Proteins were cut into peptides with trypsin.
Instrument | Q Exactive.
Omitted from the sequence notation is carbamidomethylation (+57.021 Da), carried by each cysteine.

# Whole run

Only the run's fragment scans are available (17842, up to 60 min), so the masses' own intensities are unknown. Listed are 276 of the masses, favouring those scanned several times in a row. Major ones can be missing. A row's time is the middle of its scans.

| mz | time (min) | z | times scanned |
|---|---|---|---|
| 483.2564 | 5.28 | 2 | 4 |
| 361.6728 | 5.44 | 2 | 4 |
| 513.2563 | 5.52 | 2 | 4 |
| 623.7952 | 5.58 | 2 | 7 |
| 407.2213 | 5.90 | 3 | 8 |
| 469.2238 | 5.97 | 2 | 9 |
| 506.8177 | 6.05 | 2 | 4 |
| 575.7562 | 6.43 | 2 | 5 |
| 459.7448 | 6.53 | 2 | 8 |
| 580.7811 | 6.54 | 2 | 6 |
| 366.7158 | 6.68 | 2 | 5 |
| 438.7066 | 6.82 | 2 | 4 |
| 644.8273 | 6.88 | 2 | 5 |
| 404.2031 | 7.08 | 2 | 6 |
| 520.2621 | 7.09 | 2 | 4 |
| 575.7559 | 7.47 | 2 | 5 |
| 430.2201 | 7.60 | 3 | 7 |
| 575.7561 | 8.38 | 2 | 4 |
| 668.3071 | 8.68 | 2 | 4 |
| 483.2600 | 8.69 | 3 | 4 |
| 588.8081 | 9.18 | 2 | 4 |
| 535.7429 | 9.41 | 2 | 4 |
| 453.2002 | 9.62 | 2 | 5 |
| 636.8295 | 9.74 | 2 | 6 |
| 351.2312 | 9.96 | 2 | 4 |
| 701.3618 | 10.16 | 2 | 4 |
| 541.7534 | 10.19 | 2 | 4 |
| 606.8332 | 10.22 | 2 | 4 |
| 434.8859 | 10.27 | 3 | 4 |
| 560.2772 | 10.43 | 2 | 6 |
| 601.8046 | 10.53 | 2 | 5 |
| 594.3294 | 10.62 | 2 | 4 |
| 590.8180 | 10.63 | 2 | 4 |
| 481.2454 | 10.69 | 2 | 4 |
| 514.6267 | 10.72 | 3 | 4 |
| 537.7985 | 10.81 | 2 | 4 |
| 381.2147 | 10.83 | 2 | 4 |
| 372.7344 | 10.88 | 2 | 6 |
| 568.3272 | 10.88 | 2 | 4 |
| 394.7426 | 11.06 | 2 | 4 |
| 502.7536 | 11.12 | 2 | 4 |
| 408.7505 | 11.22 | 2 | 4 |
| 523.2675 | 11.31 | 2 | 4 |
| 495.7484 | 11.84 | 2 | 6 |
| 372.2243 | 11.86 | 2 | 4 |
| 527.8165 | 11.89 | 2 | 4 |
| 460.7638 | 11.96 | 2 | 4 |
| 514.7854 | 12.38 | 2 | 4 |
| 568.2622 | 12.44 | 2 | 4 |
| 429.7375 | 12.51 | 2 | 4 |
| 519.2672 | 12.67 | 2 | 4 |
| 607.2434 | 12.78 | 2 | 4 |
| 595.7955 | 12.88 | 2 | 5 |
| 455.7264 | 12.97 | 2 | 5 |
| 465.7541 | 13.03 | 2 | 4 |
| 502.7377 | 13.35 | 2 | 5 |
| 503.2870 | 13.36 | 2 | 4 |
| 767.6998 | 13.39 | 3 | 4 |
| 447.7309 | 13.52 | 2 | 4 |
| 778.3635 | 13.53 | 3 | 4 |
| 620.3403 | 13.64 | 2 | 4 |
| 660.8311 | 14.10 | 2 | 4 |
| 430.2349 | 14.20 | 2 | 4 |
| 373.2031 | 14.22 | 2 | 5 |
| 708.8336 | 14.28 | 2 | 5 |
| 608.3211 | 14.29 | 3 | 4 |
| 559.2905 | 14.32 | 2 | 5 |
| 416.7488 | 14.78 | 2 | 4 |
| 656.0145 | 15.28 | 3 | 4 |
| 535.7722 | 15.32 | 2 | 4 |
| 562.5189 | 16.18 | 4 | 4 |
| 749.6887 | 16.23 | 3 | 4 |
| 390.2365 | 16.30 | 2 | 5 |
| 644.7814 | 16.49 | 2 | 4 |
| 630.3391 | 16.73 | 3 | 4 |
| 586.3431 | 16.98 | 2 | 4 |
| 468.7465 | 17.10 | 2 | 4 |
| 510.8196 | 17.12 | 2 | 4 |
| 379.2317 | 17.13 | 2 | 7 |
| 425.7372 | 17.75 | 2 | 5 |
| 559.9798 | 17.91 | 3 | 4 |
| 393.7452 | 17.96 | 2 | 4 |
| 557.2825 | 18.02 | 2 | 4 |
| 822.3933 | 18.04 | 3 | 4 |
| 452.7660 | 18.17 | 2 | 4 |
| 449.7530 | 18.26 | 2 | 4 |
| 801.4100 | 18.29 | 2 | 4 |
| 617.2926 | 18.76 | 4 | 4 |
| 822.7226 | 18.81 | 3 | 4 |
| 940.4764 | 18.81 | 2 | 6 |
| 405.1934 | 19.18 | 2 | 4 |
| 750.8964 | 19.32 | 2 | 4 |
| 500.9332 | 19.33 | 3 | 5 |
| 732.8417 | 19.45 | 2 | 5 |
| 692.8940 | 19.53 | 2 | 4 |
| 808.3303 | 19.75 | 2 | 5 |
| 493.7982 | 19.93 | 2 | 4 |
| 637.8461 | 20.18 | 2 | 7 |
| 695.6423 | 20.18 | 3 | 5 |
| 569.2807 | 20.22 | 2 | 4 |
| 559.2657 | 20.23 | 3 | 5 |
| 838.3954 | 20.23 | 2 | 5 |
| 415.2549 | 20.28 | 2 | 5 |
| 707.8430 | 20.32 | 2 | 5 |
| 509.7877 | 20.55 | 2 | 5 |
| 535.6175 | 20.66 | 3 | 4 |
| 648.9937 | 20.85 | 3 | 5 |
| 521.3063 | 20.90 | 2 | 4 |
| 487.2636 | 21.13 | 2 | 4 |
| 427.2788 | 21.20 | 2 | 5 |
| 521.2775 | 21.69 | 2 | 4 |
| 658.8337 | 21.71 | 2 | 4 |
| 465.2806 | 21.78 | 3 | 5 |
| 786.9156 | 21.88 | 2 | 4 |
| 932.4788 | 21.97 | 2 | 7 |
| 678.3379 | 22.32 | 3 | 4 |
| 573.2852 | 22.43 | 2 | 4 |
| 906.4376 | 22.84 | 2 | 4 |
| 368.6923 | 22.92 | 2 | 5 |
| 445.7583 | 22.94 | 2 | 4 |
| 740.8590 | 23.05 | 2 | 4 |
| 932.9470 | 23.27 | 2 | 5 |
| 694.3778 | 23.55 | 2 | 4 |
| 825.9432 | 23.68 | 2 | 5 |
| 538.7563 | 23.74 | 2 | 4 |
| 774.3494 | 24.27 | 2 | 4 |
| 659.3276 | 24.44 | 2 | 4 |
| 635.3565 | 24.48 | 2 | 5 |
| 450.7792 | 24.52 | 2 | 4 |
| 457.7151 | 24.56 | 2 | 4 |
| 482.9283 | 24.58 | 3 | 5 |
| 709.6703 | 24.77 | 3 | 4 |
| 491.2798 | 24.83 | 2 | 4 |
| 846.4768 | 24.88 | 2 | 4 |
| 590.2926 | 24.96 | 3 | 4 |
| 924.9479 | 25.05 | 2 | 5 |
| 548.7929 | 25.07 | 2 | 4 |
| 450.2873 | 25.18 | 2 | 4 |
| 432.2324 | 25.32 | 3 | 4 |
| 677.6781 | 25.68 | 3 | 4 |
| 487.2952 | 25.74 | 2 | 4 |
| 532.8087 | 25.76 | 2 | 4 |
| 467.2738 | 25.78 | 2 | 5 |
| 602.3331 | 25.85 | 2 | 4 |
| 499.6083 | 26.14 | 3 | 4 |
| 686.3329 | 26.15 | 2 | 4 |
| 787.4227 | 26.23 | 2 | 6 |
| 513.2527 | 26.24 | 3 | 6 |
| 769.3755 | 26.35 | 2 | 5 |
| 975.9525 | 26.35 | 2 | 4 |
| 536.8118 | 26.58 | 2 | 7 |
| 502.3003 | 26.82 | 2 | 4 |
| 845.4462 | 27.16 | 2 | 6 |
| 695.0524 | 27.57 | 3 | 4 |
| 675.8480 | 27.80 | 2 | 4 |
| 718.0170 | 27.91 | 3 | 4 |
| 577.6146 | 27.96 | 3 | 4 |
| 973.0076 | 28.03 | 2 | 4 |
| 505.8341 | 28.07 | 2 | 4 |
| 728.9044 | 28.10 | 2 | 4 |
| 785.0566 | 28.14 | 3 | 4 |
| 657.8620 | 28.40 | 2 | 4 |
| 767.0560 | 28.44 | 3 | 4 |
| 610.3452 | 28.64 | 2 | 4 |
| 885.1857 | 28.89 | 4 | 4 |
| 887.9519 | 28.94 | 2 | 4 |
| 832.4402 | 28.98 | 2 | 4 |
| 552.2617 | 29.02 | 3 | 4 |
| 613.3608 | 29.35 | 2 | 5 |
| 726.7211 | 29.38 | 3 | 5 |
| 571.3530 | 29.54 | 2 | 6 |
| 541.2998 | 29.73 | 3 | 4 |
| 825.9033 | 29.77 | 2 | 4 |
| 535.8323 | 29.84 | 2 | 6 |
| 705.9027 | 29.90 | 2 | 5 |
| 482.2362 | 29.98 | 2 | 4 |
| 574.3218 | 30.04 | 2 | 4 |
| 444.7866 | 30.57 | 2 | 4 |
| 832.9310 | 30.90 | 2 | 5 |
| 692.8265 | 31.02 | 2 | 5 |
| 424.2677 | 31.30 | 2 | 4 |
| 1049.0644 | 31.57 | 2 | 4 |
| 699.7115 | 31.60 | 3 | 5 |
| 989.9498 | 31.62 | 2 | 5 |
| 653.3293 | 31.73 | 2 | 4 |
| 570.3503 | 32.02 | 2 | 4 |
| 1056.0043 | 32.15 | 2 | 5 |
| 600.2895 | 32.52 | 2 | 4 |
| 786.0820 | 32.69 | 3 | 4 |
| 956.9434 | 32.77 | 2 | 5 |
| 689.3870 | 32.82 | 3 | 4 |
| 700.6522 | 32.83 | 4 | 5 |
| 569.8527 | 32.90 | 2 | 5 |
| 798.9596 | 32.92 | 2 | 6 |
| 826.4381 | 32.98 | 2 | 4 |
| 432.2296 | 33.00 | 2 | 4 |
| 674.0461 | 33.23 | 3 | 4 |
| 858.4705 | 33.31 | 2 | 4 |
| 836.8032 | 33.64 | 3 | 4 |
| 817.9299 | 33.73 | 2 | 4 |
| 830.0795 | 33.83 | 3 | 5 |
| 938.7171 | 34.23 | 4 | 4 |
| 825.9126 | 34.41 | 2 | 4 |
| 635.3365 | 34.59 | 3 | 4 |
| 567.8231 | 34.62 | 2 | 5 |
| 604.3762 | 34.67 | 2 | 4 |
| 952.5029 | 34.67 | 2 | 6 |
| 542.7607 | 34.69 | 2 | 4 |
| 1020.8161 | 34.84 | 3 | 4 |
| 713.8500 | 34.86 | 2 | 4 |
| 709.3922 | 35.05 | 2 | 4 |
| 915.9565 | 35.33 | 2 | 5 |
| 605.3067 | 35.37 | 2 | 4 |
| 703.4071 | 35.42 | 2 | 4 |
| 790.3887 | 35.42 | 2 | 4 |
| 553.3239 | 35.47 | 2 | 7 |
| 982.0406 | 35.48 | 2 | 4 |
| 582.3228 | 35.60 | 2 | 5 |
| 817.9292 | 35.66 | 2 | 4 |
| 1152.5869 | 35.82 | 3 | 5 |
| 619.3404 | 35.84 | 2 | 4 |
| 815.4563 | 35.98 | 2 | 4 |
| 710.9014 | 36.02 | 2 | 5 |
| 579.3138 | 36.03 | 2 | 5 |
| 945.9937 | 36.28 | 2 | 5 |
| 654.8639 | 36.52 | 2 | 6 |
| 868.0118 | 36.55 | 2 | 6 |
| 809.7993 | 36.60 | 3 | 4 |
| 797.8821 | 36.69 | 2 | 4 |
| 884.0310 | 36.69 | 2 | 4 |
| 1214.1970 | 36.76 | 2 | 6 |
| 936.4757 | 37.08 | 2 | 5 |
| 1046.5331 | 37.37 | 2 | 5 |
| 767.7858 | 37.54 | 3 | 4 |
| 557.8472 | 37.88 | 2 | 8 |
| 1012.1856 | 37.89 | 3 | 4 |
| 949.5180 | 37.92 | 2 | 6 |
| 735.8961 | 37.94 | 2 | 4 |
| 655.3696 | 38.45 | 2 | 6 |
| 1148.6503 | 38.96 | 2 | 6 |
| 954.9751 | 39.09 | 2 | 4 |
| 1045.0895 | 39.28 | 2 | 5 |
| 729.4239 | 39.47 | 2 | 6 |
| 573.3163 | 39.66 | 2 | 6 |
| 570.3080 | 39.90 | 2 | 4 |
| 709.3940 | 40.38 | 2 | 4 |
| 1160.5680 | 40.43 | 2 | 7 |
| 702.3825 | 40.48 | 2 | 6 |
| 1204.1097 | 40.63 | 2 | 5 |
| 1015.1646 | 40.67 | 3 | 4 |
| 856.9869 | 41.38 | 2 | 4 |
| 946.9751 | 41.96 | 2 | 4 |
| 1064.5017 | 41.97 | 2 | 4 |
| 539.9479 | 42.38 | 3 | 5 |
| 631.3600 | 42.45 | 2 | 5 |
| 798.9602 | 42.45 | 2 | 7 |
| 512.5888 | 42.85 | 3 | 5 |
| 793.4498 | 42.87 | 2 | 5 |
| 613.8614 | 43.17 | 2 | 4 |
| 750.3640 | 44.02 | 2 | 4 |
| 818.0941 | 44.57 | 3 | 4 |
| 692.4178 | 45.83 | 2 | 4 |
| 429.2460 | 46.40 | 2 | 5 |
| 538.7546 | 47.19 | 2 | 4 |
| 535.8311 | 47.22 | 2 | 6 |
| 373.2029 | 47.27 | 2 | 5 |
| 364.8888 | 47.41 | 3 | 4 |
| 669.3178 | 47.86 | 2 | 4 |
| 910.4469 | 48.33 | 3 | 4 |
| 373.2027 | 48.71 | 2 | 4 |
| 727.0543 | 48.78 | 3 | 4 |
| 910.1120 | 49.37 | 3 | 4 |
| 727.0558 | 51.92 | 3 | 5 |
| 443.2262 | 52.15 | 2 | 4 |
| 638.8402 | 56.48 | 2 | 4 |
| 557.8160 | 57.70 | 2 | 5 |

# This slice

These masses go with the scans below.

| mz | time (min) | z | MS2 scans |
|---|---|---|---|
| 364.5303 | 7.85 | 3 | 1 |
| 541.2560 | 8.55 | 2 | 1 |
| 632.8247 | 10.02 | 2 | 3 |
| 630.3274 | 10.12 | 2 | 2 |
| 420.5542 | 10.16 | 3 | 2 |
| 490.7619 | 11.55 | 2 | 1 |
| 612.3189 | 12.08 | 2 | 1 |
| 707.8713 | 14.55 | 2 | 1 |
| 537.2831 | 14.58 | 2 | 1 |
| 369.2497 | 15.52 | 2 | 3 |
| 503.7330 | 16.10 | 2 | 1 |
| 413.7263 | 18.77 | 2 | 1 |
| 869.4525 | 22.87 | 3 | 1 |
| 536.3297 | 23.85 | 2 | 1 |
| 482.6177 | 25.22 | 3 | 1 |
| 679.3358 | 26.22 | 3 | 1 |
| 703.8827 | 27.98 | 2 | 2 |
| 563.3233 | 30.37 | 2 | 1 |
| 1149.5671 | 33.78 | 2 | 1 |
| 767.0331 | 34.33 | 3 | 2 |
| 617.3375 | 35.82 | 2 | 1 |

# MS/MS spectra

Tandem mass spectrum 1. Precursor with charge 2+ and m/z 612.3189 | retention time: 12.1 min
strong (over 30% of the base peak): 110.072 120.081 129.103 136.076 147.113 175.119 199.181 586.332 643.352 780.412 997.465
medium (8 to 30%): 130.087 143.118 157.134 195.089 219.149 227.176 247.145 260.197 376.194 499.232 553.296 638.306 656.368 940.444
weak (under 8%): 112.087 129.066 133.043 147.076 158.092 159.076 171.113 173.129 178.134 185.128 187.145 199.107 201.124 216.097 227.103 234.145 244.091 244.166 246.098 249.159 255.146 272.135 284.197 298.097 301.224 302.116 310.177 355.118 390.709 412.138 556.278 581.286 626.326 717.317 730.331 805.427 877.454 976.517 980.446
Identified fragments: 110.072 (immonium H), 112.087 (immonium R-NH3), 133.043 (immonium C(cam)), 143.118 (internal-LG-CO), 158.092 (y1-NH3), 171.113 (internal-LG), 173.129 (internal-LS-CO), 175.119 (y1), 195.089 (internal-HG), 199.181 (a2), 201.124 (internal-LS), 227.176 (b2), 272.135 (y2-NH3), 284.197 (b3), 298.097 (internal-CH), 355.118 (internal-GCH), 376.194 (y3), 390.709 (y7^2), 412.138 (internal-GCHG), 499.232 (y9^2), 553.296 (a5), 581.286 (b5), 586.332 (y5), 626.326 (y6-NH3), 638.306 (b6), 643.352 (y6), 780.412 (y7), 940.444 (y8), 980.446 (y9-NH3), 997.465 (y9)
Putative peptide: LLGCHGPLSNR (confident, 99%)

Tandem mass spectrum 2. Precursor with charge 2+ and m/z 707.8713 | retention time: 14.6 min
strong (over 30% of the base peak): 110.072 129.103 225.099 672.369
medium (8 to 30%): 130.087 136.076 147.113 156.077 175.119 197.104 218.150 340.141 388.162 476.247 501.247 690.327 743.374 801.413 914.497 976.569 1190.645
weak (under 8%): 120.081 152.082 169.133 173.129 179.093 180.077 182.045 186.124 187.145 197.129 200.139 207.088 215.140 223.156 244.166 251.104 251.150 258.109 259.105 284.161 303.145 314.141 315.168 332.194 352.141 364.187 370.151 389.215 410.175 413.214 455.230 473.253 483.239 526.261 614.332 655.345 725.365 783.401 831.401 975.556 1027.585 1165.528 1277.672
Identified fragments: 110.072 (immonium H), 129.103 (y1-H2O), 130.087 (y1-NH3), 136.076 (immonium Y), 147.113 (y1), 169.133 (internal-PV-CO), 197.104 (a2), 197.129 (internal-PV), 200.139 (y2-H2O), 207.088 (b2-H2O), 218.150 (y2), 225.099 (b2), 251.104 (internal-SY), 259.105 (internal-SGN), 284.161 (internal-PVS), 315.168 (y3-NH3), 332.194 (y3), 364.187 (internal-SYI), 370.151 (b3-H2O), 388.162 (b3), 389.215 (y4), 473.253 (a4), 476.247 (y5), 483.239 (b4-H2O), 501.247 (b4), 526.261 (internal-PVSGNA), 614.332 (b5), 655.345 (y7-NH3), 672.369 (y7), 725.365 (b6-H2O), 743.374 (b6), 783.401 (y8-H2O), 801.413 (y8), 914.497 (y9), 1027.585 (y10), 1190.645 (y11), 1277.672 (y12)
Putative peptide: HSYILEPVSGNAK (confident, 99%)

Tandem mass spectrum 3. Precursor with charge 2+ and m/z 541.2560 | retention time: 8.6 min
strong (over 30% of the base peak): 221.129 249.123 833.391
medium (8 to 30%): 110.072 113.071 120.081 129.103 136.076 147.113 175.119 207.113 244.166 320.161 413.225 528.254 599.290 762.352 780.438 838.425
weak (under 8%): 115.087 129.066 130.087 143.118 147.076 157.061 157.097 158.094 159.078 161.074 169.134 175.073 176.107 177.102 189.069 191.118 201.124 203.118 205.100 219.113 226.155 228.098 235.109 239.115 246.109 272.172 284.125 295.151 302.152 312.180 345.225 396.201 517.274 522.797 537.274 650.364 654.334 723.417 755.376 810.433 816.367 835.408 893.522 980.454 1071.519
Identified fragments: 110.072 (immonium H), 120.081 (immonium F), 136.076 (immonium Y), 158.094 (y1-NH3), 175.119 (y1), 191.118 (internal-FA-CO), 207.113 (internal-AY-CO), 219.113 (internal-FA), 221.129 (a2), 235.109 (internal-AY), 239.115 (internal-TH), 249.123 (b2), 295.151 (y2-NH3), 302.152 (b3-H2O), 312.180 (y2), 320.161 (b3), 396.201 (y3-NH3), 413.225 (y3), 528.254 (y4), 599.290 (y5), 762.352 (y6), 816.367 (y7-NH3), 833.391 (y7), 980.454 (y8)
Putative peptide: TFAYADTHR (confident, 99%)

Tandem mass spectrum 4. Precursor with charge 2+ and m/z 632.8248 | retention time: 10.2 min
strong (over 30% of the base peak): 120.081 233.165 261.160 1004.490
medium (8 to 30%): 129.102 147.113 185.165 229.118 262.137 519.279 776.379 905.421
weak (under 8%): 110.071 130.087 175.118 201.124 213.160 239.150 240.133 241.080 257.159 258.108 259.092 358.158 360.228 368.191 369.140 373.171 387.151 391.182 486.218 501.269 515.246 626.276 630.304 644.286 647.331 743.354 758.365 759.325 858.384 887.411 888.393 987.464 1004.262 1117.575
Identified fragments: 120.081 (immonium F), 129.102 (y1-H2O), 130.087 (y1-NH3), 147.113 (y1), 185.165 (internal-LV-CO), 201.124 (internal-VE-CO), 213.160 (internal-LV), 229.118 (internal-VE), 233.165 (a2), 241.080 (internal-EE-H2O), 257.159 (internal-QK), 258.108 (internal-EQ), 259.092 (internal-EE), 261.160 (b2), 262.137 (y2), 358.158 (internal-VEE), 360.228 (b3), 369.140 (internal-EEQ-H2O), 373.171 (y3-H2O), 387.151 (internal-EEQ), 391.182 (y3), 486.218 (internal-VEEQ), 501.269 (y4-H2O), 515.246 (internal-EEQK), 519.279 (y4), 630.304 (y5-NH3), 647.331 (y5), 758.365 (y6-H2O), 776.379 (y6), 887.411 (y7-H2O), 888.393 (y7-NH3), 905.421 (y7), 987.464 (y8-NH3), 1004.490 (y8), 1117.575 (y9)
Putative peptide: FLVEEQKEDK (confident, 99%)

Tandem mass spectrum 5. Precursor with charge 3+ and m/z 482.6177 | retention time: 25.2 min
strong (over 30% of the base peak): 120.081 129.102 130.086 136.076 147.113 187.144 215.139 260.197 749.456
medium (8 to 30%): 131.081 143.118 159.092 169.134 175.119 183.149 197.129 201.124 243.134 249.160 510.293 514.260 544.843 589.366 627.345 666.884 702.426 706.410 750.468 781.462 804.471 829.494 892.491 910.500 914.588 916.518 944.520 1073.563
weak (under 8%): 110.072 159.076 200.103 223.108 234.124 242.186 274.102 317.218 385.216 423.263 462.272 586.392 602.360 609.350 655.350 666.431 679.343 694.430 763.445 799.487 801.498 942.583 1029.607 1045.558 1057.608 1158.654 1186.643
Identified fragments: 129.102 (y1-H2O), 130.086 (y1-NH3), 136.076 (immonium Y), 147.113 (y1), 169.134 (internal-PV-CO), 197.129 (internal-PV), 215.139 (a2), 242.186 (y2-H2O), 243.134 (b2), 260.197 (y2), 385.216 (internal-DLR), 423.263 (y3), 510.293 (y4), 514.260 (internal-EDLR), 544.843 (y9^2), 602.360 (y10^2), 609.350 (y5), 627.345 (b5), 666.884 (y11^2), 706.410 (y6), 801.498 (y7-H2O), 1158.654 (a10), 1186.643 (b10)
Putative peptide: LEDLRIPVSYIK (confident, 99%)

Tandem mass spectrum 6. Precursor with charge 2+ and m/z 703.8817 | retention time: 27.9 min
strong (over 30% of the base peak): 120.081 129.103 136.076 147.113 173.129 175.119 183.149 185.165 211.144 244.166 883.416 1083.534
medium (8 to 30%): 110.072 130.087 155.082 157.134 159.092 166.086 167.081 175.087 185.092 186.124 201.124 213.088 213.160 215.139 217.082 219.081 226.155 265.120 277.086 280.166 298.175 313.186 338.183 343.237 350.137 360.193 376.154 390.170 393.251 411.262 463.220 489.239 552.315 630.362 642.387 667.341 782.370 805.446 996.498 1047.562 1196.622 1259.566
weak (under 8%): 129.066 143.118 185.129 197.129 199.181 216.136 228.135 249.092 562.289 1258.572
Identified fragments: 136.076 (immonium Y), 175.119 (y1), 183.149 (a2), 211.144 (b2), 280.166 (internal-PIS-H2O), 298.175 (internal-PIS), 393.251 (b4-H2O), 411.262 (b4), 552.315 (y4), 667.341 (y5), 782.370 (y6), 883.416 (y7), 996.498 (y8), 1083.534 (y9), 1196.622 (y10)
Putative peptide: LPISITDDYTIR (confident, 99%)

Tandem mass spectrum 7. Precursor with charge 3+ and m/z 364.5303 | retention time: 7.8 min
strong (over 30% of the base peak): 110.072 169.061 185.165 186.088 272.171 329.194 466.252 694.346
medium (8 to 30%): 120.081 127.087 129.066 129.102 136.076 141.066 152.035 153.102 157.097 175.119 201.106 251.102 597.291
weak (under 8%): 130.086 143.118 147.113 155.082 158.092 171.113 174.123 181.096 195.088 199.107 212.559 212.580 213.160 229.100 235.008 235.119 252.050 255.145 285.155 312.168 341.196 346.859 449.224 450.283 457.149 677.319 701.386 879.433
Identified fragments: 110.072 (immonium H), 127.087 (internal-GP-CO), 129.102 (internal-VG-CO), 155.082 (internal-GP), 157.097 (internal-VG), 158.092 (y1-NH3), 175.119 (y1), 185.165 (a2), 186.088 (internal-GQ), 195.088 (internal-HG), 201.106 (internal-PM-CO), 213.160 (b2), 229.100 (internal-PM), 255.145 (y2-NH3), 272.171 (y2), 285.155 (internal-VGQ), 312.168 (y3-NH3), 329.194 (y3), 449.224 (y4-NH3), 466.252 (y4), 597.291 (y5), 677.319 (y6-NH3), 694.346 (y6), 879.433 (y8)
Putative peptide: LVGQPMHGPR (confident, 99%)

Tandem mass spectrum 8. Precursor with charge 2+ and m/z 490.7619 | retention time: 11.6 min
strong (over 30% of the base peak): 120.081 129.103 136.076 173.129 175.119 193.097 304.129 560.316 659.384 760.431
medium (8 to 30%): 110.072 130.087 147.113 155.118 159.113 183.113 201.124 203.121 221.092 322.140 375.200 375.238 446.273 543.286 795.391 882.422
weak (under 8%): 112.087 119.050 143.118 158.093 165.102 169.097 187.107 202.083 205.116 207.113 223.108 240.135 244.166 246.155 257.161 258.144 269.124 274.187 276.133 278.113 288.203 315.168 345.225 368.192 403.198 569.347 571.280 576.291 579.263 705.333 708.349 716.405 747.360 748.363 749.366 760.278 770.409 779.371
Identified fragments: 112.087 (immonium R-NH3), 136.076 (immonium Y), 158.093 (y1-NH3), 173.129 (internal-TV-CO), 175.119 (y1), 183.113 (internal-TV-H2O), 193.097 (a2), 201.124 (internal-TV), 221.092 (b2), 257.161 (y2-NH3), 274.187 (y2), 304.129 (b3-H2O), 315.168 (internal-TVN), 322.140 (b3), 375.238 (y3), 403.198 (b4-H2O), 446.273 (y4), 543.286 (y5-NH3), 560.316 (y5), 659.384 (y6), 760.431 (y7)
Putative peptide: GYTVNATVR (confident, 99%)

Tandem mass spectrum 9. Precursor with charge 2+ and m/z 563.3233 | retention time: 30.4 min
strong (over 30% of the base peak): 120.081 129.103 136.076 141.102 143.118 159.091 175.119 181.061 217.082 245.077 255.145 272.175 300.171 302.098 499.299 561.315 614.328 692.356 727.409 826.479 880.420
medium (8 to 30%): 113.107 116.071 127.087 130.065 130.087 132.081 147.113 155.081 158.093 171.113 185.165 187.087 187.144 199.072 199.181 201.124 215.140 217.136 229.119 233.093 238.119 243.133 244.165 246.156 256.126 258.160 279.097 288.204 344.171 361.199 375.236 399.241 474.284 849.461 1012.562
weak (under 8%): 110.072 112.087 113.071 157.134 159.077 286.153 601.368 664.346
Identified fragments: 112.087 (immonium R-NH3), 158.093 (y1-NH3), 159.091 (immonium W), 175.119 (y1), 255.145 (y2-NH3), 272.175 (y2), 300.171 (b2), 399.241 (b3), 499.299 (y5), 614.328 (y6), 727.409 (y7), 826.479 (y8), 1012.562 (y9)
Putative peptide: IWVLDGGLPR (confident, 99%)

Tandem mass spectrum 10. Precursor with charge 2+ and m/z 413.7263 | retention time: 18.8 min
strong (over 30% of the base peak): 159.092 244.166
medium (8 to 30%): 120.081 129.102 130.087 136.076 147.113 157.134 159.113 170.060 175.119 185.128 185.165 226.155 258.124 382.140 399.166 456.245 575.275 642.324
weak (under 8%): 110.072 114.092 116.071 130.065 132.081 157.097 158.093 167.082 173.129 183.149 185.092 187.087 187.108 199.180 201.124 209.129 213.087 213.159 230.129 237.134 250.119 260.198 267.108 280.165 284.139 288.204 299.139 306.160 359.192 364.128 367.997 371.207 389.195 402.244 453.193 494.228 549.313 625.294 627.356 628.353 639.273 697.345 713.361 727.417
Identified fragments: 129.102 (y1-H2O), 130.087 (y1-NH3), 147.113 (y1), 157.134 (a2), 159.092 (immonium W), 185.092 (internal-PD-CO), 185.128 (b2), 213.087 (internal-PD), 226.155 (y2-H2O), 230.129 (internal-AW-CO), 244.166 (y2), 258.124 (internal-AW), 284.139 (internal-WP), 359.192 (y3), 371.207 (b3), 399.166 (internal-WPD), 456.245 (y4), 625.294 (y5-NH3), 642.324 (y5), 713.361 (y6)
Putative peptide: LAWPDPK (fairly confident, 95%)

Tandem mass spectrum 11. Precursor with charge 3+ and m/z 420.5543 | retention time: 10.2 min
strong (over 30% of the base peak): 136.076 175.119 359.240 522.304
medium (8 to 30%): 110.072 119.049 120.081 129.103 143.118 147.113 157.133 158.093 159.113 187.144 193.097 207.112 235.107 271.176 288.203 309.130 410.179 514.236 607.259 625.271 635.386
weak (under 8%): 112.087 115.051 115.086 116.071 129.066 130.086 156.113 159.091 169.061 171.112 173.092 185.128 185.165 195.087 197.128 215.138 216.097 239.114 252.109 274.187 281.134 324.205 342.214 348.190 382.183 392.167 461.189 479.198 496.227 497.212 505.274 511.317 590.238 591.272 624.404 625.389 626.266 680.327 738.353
Identified fragments: 110.072 (immonium H), 112.087 (immonium R-NH3), 115.051 (b2), 136.076 (immonium Y), 157.133 (internal-AI-CO), 158.093 (y1-NH3), 175.119 (y1), 185.128 (internal-AI), 195.087 (internal-GH), 207.112 (internal-YA-CO), 216.097 (internal-SQ), 235.107 (internal-YA), 239.114 (internal-HT), 252.109 (internal-GGH), 271.176 (y2-NH3), 281.134 (a4), 288.203 (y2), 309.130 (b4), 342.214 (y3-NH3), 348.190 (internal-IYA), 359.240 (y3), 382.183 (a5), 392.167 (b5-H2O), 410.179 (b5), 479.198 (b6-H2O), 497.212 (b6), 505.274 (y4-NH3), 522.304 (y4), 607.259 (b7-H2O), 625.271 (b7), 635.386 (y5), 738.353 (b8)
Putative peptide: GGGHTSQIYAIR (confident, 99%)

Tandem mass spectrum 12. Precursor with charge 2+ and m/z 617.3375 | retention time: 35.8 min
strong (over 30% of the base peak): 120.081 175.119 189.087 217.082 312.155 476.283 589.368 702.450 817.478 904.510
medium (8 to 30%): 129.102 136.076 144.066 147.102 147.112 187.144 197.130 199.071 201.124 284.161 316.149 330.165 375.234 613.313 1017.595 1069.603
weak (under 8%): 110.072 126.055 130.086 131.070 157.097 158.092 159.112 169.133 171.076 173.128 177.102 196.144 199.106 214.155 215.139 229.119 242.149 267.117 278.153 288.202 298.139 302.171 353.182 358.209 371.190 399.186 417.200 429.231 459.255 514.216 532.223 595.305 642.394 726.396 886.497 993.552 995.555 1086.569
Identified fragments: 158.092 (y1-NH3), 173.128 (internal-IS-CO), 175.119 (y1), 187.144 (internal-TI-CO), 189.087 (a2), 197.130 (internal-TI-H2O), 199.071 (b2-H2O), 201.124 (internal-IS), 215.139 (internal-TI), 217.082 (b2), 229.119 (internal-DI), 288.202 (y2), 298.139 (internal-ISD-H2O), 302.171 (a3), 312.155 (b3-H2O), 316.149 (internal-ISD), 330.165 (b3), 358.209 (y3-NH3), 375.234 (y3), 399.186 (b4-H2O), 417.200 (b4), 429.231 (internal-ISDI), 459.255 (y4-NH3), 476.283 (y4), 514.216 (b5-H2O), 532.223 (b5), 589.368 (y5), 702.450 (y6), 817.478 (y7), 886.497 (y8-H2O), 904.510 (y8), 1017.595 (y9)
Putative peptide: DTISDIITSIR (confident, 99%)

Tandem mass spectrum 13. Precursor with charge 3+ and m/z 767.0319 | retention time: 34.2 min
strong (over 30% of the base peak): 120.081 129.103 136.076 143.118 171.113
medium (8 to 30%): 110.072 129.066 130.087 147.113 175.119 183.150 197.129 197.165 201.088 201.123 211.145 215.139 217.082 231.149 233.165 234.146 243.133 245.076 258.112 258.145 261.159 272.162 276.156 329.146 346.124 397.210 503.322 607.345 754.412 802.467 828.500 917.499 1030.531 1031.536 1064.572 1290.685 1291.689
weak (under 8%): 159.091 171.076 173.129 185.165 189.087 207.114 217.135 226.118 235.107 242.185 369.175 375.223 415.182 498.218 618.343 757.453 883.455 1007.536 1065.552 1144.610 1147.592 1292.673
Identified fragments: none made
Putative peptide: not identified

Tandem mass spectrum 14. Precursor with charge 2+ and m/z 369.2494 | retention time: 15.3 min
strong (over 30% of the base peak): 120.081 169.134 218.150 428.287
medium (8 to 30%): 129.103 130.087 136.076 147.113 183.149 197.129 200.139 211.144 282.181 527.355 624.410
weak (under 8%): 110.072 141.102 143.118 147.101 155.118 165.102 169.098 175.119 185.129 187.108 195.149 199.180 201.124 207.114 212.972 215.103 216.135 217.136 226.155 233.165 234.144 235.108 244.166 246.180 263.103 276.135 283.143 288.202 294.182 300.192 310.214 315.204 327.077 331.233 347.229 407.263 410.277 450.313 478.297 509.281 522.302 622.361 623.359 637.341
Identified fragments: 129.103 (y1-H2O), 130.087 (y1-NH3), 147.113 (y1), 169.134 (internal-PV-CO), 183.149 (a2), 185.129 (internal-IA), 197.129 (internal-PV), 200.139 (y2-H2O), 201.124 (y2-NH3), 211.144 (b2), 218.150 (y2), 282.181 (internal-PIA), 294.182 (internal-PVP), 310.214 (b3), 331.233 (y3), 407.263 (b4), 410.277 (y4-H2O), 428.287 (y4), 527.355 (y5), 624.410 (y6)
Putative peptide: IPVPIAK (confident, 99%)

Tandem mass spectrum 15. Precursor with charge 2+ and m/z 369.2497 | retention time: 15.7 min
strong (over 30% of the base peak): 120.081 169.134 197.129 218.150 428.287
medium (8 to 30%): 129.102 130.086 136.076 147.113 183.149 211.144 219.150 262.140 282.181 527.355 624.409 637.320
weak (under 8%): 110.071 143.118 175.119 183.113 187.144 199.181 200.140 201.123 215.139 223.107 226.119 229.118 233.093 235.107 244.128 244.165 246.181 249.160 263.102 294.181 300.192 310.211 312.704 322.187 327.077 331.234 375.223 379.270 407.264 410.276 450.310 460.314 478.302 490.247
Same precursor as scan 14 and at about the same time. Recurring here: that scan's b3, b4, y1, y2, y3, y4, y5 and y6.
Identified fragments: 129.102 (y1-H2O), 130.086 (y1-NH3), 147.113 (y1), 169.134 (internal-PV-CO), 183.149 (a2), 197.129 (internal-PV), 200.140 (y2-H2O), 201.123 (y2-NH3), 211.144 (b2), 218.150 (y2), 282.181 (internal-PIA), 294.181 (internal-PVP), 310.211 (b3), 312.704 (y6^2), 331.234 (y3), 379.270 (a4), 407.264 (b4), 410.276 (y4-H2O), 428.287 (y4), 478.302 (internal-PVPIA), 527.355 (y5), 624.409 (y6)
Putative peptide: IPVPIAK (confident, 99%)

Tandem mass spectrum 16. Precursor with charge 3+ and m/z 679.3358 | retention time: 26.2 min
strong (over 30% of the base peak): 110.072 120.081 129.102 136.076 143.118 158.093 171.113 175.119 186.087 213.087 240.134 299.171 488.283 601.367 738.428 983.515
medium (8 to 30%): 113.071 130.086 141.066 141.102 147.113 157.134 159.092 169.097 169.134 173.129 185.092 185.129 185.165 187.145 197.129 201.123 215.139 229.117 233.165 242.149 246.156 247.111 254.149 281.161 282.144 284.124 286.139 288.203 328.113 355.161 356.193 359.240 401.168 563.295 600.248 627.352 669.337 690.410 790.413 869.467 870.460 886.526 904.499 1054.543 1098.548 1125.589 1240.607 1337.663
Identified fragments: 110.072 (immonium H), 143.118 (internal-LG-CO), 157.134 (internal-AL-CO), 158.093 (a2), 171.113 (internal-LG), 175.119 (y1), 185.092 (internal-DP-CO), 185.129 (internal-AL), 186.087 (b2), 201.123 (internal-ID-CO), 213.087 (internal-DP), 229.117 (internal-ID), 242.149 (internal-ALG), 246.156 (y2), 281.161 (b3-H2O), 282.144 (b3-NH3), 284.124 (internal-PDA), 286.139 (internal-GID), 299.171 (b3), 328.113 (internal-DDP), 355.161 (internal-PDAA), 356.193 (b4), 359.240 (y3), 401.168 (internal-GIDD), 488.283 (y4), 563.295 (y10^2), 600.248 (internal-PDAANM), 601.367 (y5), 669.337 (y12^2), 738.428 (y6), 869.467 (y7), 983.515 (y8), 1054.543 (y9), 1125.589 (y10), 1240.607 (y11), 1337.663 (y12)
Putative peptide: NALGIDDPDAANMHIELAR (confident, 99%)

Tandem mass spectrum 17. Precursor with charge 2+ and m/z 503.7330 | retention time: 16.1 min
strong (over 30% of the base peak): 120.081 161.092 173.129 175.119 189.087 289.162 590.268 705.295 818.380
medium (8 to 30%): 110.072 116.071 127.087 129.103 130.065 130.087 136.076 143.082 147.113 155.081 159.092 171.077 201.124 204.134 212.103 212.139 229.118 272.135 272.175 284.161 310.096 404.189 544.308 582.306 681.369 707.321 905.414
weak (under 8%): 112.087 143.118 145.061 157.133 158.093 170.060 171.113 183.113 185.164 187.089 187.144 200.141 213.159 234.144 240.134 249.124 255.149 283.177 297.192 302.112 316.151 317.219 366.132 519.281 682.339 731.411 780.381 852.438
Identified fragments: 112.087 (immonium R-NH3), 158.093 (y1-NH3), 159.092 (immonium W), 161.092 (a2), 171.077 (b2-H2O), 173.129 (internal-SL-CO), 175.119 (y1), 183.113 (internal-SL-H2O), 189.087 (b2), 201.124 (internal-SL), 229.118 (internal-LD), 272.135 (y2-NH3), 284.161 (b3-H2O), 289.162 (y2), 302.112 (internal-DW), 316.151 (internal-SLD), 404.189 (y3), 590.268 (y4), 705.295 (y5), 818.380 (y6), 905.414 (y7)
Putative peptide: TSLDWDNR (confident, 99%)

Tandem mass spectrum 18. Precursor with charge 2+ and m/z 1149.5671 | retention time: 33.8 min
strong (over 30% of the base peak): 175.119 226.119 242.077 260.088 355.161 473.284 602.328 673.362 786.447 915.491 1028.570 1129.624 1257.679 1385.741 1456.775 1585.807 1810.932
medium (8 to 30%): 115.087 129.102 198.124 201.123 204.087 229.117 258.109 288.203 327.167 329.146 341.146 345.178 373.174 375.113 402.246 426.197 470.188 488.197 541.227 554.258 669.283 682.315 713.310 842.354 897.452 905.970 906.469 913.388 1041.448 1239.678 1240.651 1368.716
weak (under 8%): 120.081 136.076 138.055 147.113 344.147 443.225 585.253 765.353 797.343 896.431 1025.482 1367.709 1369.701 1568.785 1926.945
Identified fragments: 175.119 (y1), 198.124 (internal-PQ-CO), 201.123 (internal-DI-CO), 226.119 (internal-PQ), 229.117 (internal-DI), 242.077 (b3-H2O), 258.109 (internal-QE), 260.088 (b3), 288.203 (y2), 329.146 (internal-QEA), 341.146 (internal-DPQ), 344.147 (internal-DID), 345.178 (a4), 355.161 (b4-H2O), 373.174 (b4), 402.246 (y3), 426.197 (internal-PQEA), 470.188 (b5-H2O), 473.284 (y4), 488.197 (b5), 554.258 (internal-PQEAQ), 585.253 (b6), 602.328 (y5), 673.362 (y6), 682.315 (internal-PQEAQQ), 713.310 (b7), 786.447 (y7), 842.354 (b8), 897.452 (y16-NH3^2), 905.970 (y16^2), 906.469 (y16^2 isotope), 913.388 (b9), 915.491 (y8), 1028.570 (y9), 1041.448 (b10), 1129.624 (y10), 1239.678 (y11-H2O), 1240.651 (y11-NH3), 1257.679 (y11), 1368.716 (y12-NH3), 1385.741 (y12), 1456.775 (y13), 1568.785 (y14-NH3), 1585.807 (y14), 1810.932 (y16)
Putative peptide: GSDIDPQEAQQTLEIAEANLR (confident, 99%)

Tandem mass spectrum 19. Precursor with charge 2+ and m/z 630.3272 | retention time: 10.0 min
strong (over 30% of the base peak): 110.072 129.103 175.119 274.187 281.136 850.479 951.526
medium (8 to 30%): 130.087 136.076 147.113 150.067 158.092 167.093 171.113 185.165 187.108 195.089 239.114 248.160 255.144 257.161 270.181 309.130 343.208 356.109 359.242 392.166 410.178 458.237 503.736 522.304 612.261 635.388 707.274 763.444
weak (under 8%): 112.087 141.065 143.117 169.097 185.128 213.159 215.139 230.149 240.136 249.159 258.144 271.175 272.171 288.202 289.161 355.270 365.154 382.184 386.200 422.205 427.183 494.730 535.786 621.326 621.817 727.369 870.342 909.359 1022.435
Same neutral mass as scan 11, at another charge and at about the same time. Shared peaks include that scan's b4, b5, y1, y2, y3, y4 and y5.
Identified fragments: 110.072 (immonium H), 112.087 (immonium R-NH3), 136.076 (immonium Y), 158.092 (y1-NH3), 167.093 (internal-GH-CO), 175.119 (y1), 185.128 (internal-AI), 195.089 (internal-GH), 239.114 (internal-HT), 271.175 (y2-NH3), 281.136 (a4), 288.202 (y2), 309.130 (b4), 359.242 (y3), 382.184 (a5), 392.166 (b5-H2O), 410.178 (b5), 522.304 (y4), 535.786 (y9-H2O^2), 621.326 (prec-H2O^2), 621.817 (prec-NH3^2), 635.388 (y5), 763.444 (y6), 850.479 (y7), 951.526 (y8)
Putative peptide: GGGHTSQIYAIR (confident, 99%)

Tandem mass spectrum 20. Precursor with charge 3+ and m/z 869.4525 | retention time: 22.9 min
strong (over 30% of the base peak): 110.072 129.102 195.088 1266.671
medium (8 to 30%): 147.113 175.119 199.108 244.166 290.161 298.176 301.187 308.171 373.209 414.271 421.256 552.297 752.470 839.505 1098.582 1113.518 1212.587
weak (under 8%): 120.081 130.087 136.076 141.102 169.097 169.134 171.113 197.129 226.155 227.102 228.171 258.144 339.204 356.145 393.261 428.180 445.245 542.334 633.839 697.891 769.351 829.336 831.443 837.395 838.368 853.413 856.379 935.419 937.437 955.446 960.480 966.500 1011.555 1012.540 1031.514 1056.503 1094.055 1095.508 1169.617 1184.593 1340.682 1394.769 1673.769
Identified fragments: 110.072 (immonium H), 129.102 (y1-H2O), 130.087 (y1-NH3), 141.102 (internal-PA-CO), 147.113 (y1), 169.097 (internal-PA), 171.113 (internal-GL), 195.088 (b2), 226.155 (y2-H2O), 228.171 (internal-VK), 244.166 (y2), 258.144 (internal-VTG), 290.161 (b3-H2O), 298.176 (internal-SPL), 301.187 (y3), 308.171 (b3), 339.204 (internal-PLQ), 393.261 (a4), 414.271 (y4), 421.256 (b4), 428.180 (internal-PASGD), 542.334 (y5), 552.297 (b5), 633.839 (y13^2), 697.891 (y14^2), 752.470 (y7), 769.351 (b7), 838.368 (b8-H2O), 839.505 (y8), 856.379 (b8), 937.437 (b9-H2O), 955.446 (b9), 1011.555 (y10), 1056.503 (b10), 1095.508 (b11-H2O), 1098.582 (y11), 1113.518 (b11), 1169.617 (y12), 1184.593 (a12), 1212.587 (b12), 1266.671 (y13), 1340.682 (b13), 1394.769 (y14)
Putative peptide: HGLIMGCSVTGVKPASGDSPLQLGPK (confident, 99%)

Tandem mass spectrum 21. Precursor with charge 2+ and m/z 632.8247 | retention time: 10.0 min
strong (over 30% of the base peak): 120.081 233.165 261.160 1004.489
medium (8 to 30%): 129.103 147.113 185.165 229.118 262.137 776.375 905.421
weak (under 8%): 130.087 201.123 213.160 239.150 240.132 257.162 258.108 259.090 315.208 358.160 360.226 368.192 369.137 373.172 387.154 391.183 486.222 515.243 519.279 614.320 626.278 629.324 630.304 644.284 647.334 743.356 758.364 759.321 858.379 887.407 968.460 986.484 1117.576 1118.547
The same precursor as scan 4 and at about the same time. Recurring here: that scan's y2, y3, y4, y5, y6, y7, y8 and y9.
Identified fragments: 120.081 (immonium F), 129.103 (y1-H2O), 130.087 (y1-NH3), 147.113 (y1), 185.165 (internal-LV-CO), 201.123 (internal-VE-CO), 213.160 (internal-LV), 229.118 (internal-VE), 233.165 (a2), 257.162 (internal-QK), 258.108 (internal-EQ), 259.090 (internal-EE), 261.160 (b2), 262.137 (y2), 358.160 (internal-VEE), 360.226 (b3), 369.137 (internal-EEQ-H2O), 373.172 (y3-H2O), 387.154 (internal-EEQ), 391.183 (y3), 486.222 (internal-VEEQ), 515.243 (internal-EEQK), 519.279 (y4), 629.324 (y5-H2O), 630.304 (y5-NH3), 647.334 (y5), 758.364 (y6-H2O), 776.375 (y6), 887.407 (y7-H2O), 905.421 (y7), 986.484 (b8-NH3), 1004.489 (y8), 1117.576 (y9), 1118.547 (b9)
Putative peptide: FLVEEQKEDK (confident, 99%)

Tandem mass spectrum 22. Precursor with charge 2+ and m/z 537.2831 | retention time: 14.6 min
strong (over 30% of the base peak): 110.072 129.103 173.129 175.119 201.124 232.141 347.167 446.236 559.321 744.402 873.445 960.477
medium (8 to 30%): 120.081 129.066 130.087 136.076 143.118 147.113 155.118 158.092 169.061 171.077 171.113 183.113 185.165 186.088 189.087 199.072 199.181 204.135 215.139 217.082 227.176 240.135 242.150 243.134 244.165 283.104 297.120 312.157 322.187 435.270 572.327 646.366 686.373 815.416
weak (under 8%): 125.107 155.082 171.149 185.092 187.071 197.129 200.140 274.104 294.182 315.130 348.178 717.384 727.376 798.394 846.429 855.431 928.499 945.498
Identified fragments: 158.092 (y1-NH3), 169.061 (internal-EG-H2O), 173.129 (a2), 175.119 (y1), 183.113 (b2-H2O), 186.088 (internal-GQ), 187.071 (internal-EG), 189.087 (internal-SE-CO), 199.072 (internal-SE-H2O), 201.124 (b2), 217.082 (internal-SE), 232.141 (y2), 242.150 (internal-QL), 274.104 (internal-SEG), 297.120 (internal-EGQ-H2O), 312.157 (b3-H2O), 315.130 (internal-EGQ), 347.167 (y3), 446.236 (y4), 559.321 (y5), 727.376 (y7-NH3), 744.402 (y7), 855.431 (y8-H2O), 873.445 (y8), 960.477 (y9)
Putative peptide: LSEGQLVDGR (confident, 99%)
Probably co-isolated: GSLENHLFR [z=2] - 322.187 (y2), 435.270 (y3), 572.327 (y4), 686.373 (y5), 815.416 (y6), 928.499 (y7)

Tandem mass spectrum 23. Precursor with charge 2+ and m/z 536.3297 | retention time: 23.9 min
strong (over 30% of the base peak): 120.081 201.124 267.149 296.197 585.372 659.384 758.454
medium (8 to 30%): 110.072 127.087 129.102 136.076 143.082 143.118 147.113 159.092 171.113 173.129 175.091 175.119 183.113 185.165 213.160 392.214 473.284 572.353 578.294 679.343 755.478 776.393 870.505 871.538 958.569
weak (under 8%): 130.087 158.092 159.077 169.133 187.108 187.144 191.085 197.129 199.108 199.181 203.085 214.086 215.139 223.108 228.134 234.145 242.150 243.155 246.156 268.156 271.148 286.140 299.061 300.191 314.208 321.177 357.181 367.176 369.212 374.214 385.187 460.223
Identified fragments: 158.092 (y1-NH3), 173.129 (a2), 175.119 (y1), 183.113 (b2-H2O), 185.165 (internal-LV-CO), 187.108 (internal-VS), 201.124 (b2), 213.160 (internal-LV), 228.134 (internal-VQ), 246.156 (y2), 296.197 (b3-H2O), 300.191 (internal-SLV), 314.208 (b3), 374.214 (y3), 473.284 (y4), 572.353 (y5), 659.384 (y6), 758.454 (y7), 871.538 (y8), 958.569 (y9)
Putative peptide: ISLVSVVQAR (confident, 99%)

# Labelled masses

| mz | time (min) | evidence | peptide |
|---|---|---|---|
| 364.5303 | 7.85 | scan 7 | LVGQPMHGPR |
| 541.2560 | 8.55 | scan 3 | TFAYADTHR |
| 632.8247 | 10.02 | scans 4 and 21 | FLVEEQKEDK |
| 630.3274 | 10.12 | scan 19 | GGGHTSQIYAIR |
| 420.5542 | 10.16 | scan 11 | GGGHTSQIYAIR |
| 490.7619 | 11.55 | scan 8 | GYTVNATVR |
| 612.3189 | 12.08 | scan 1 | LLGCHGPLSNR |
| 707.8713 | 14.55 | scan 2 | HSYILEPVSGNAK |
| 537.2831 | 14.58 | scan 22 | LSEGQLVDGR |
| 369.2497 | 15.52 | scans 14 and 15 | IPVPIAK |
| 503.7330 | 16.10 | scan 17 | TSLDWDNR |
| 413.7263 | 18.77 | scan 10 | LAWPDPK |
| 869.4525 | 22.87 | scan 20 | HGLIMGCSVTGVKPASGDSPLQLGPK |
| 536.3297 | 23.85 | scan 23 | ISLVSVVQAR |
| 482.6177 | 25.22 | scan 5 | LEDLRIPVSYIK |
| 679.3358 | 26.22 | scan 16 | NALGIDDPDAANMHIELAR |
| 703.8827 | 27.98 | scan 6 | LPISITDDYTIR |
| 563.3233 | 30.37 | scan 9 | IWVLDGGLPR |
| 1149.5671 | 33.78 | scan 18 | GSDIDPQEAQQTLEIAEANLR |
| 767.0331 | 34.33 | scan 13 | unassigned |
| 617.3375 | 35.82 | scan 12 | DTISDIITSIR |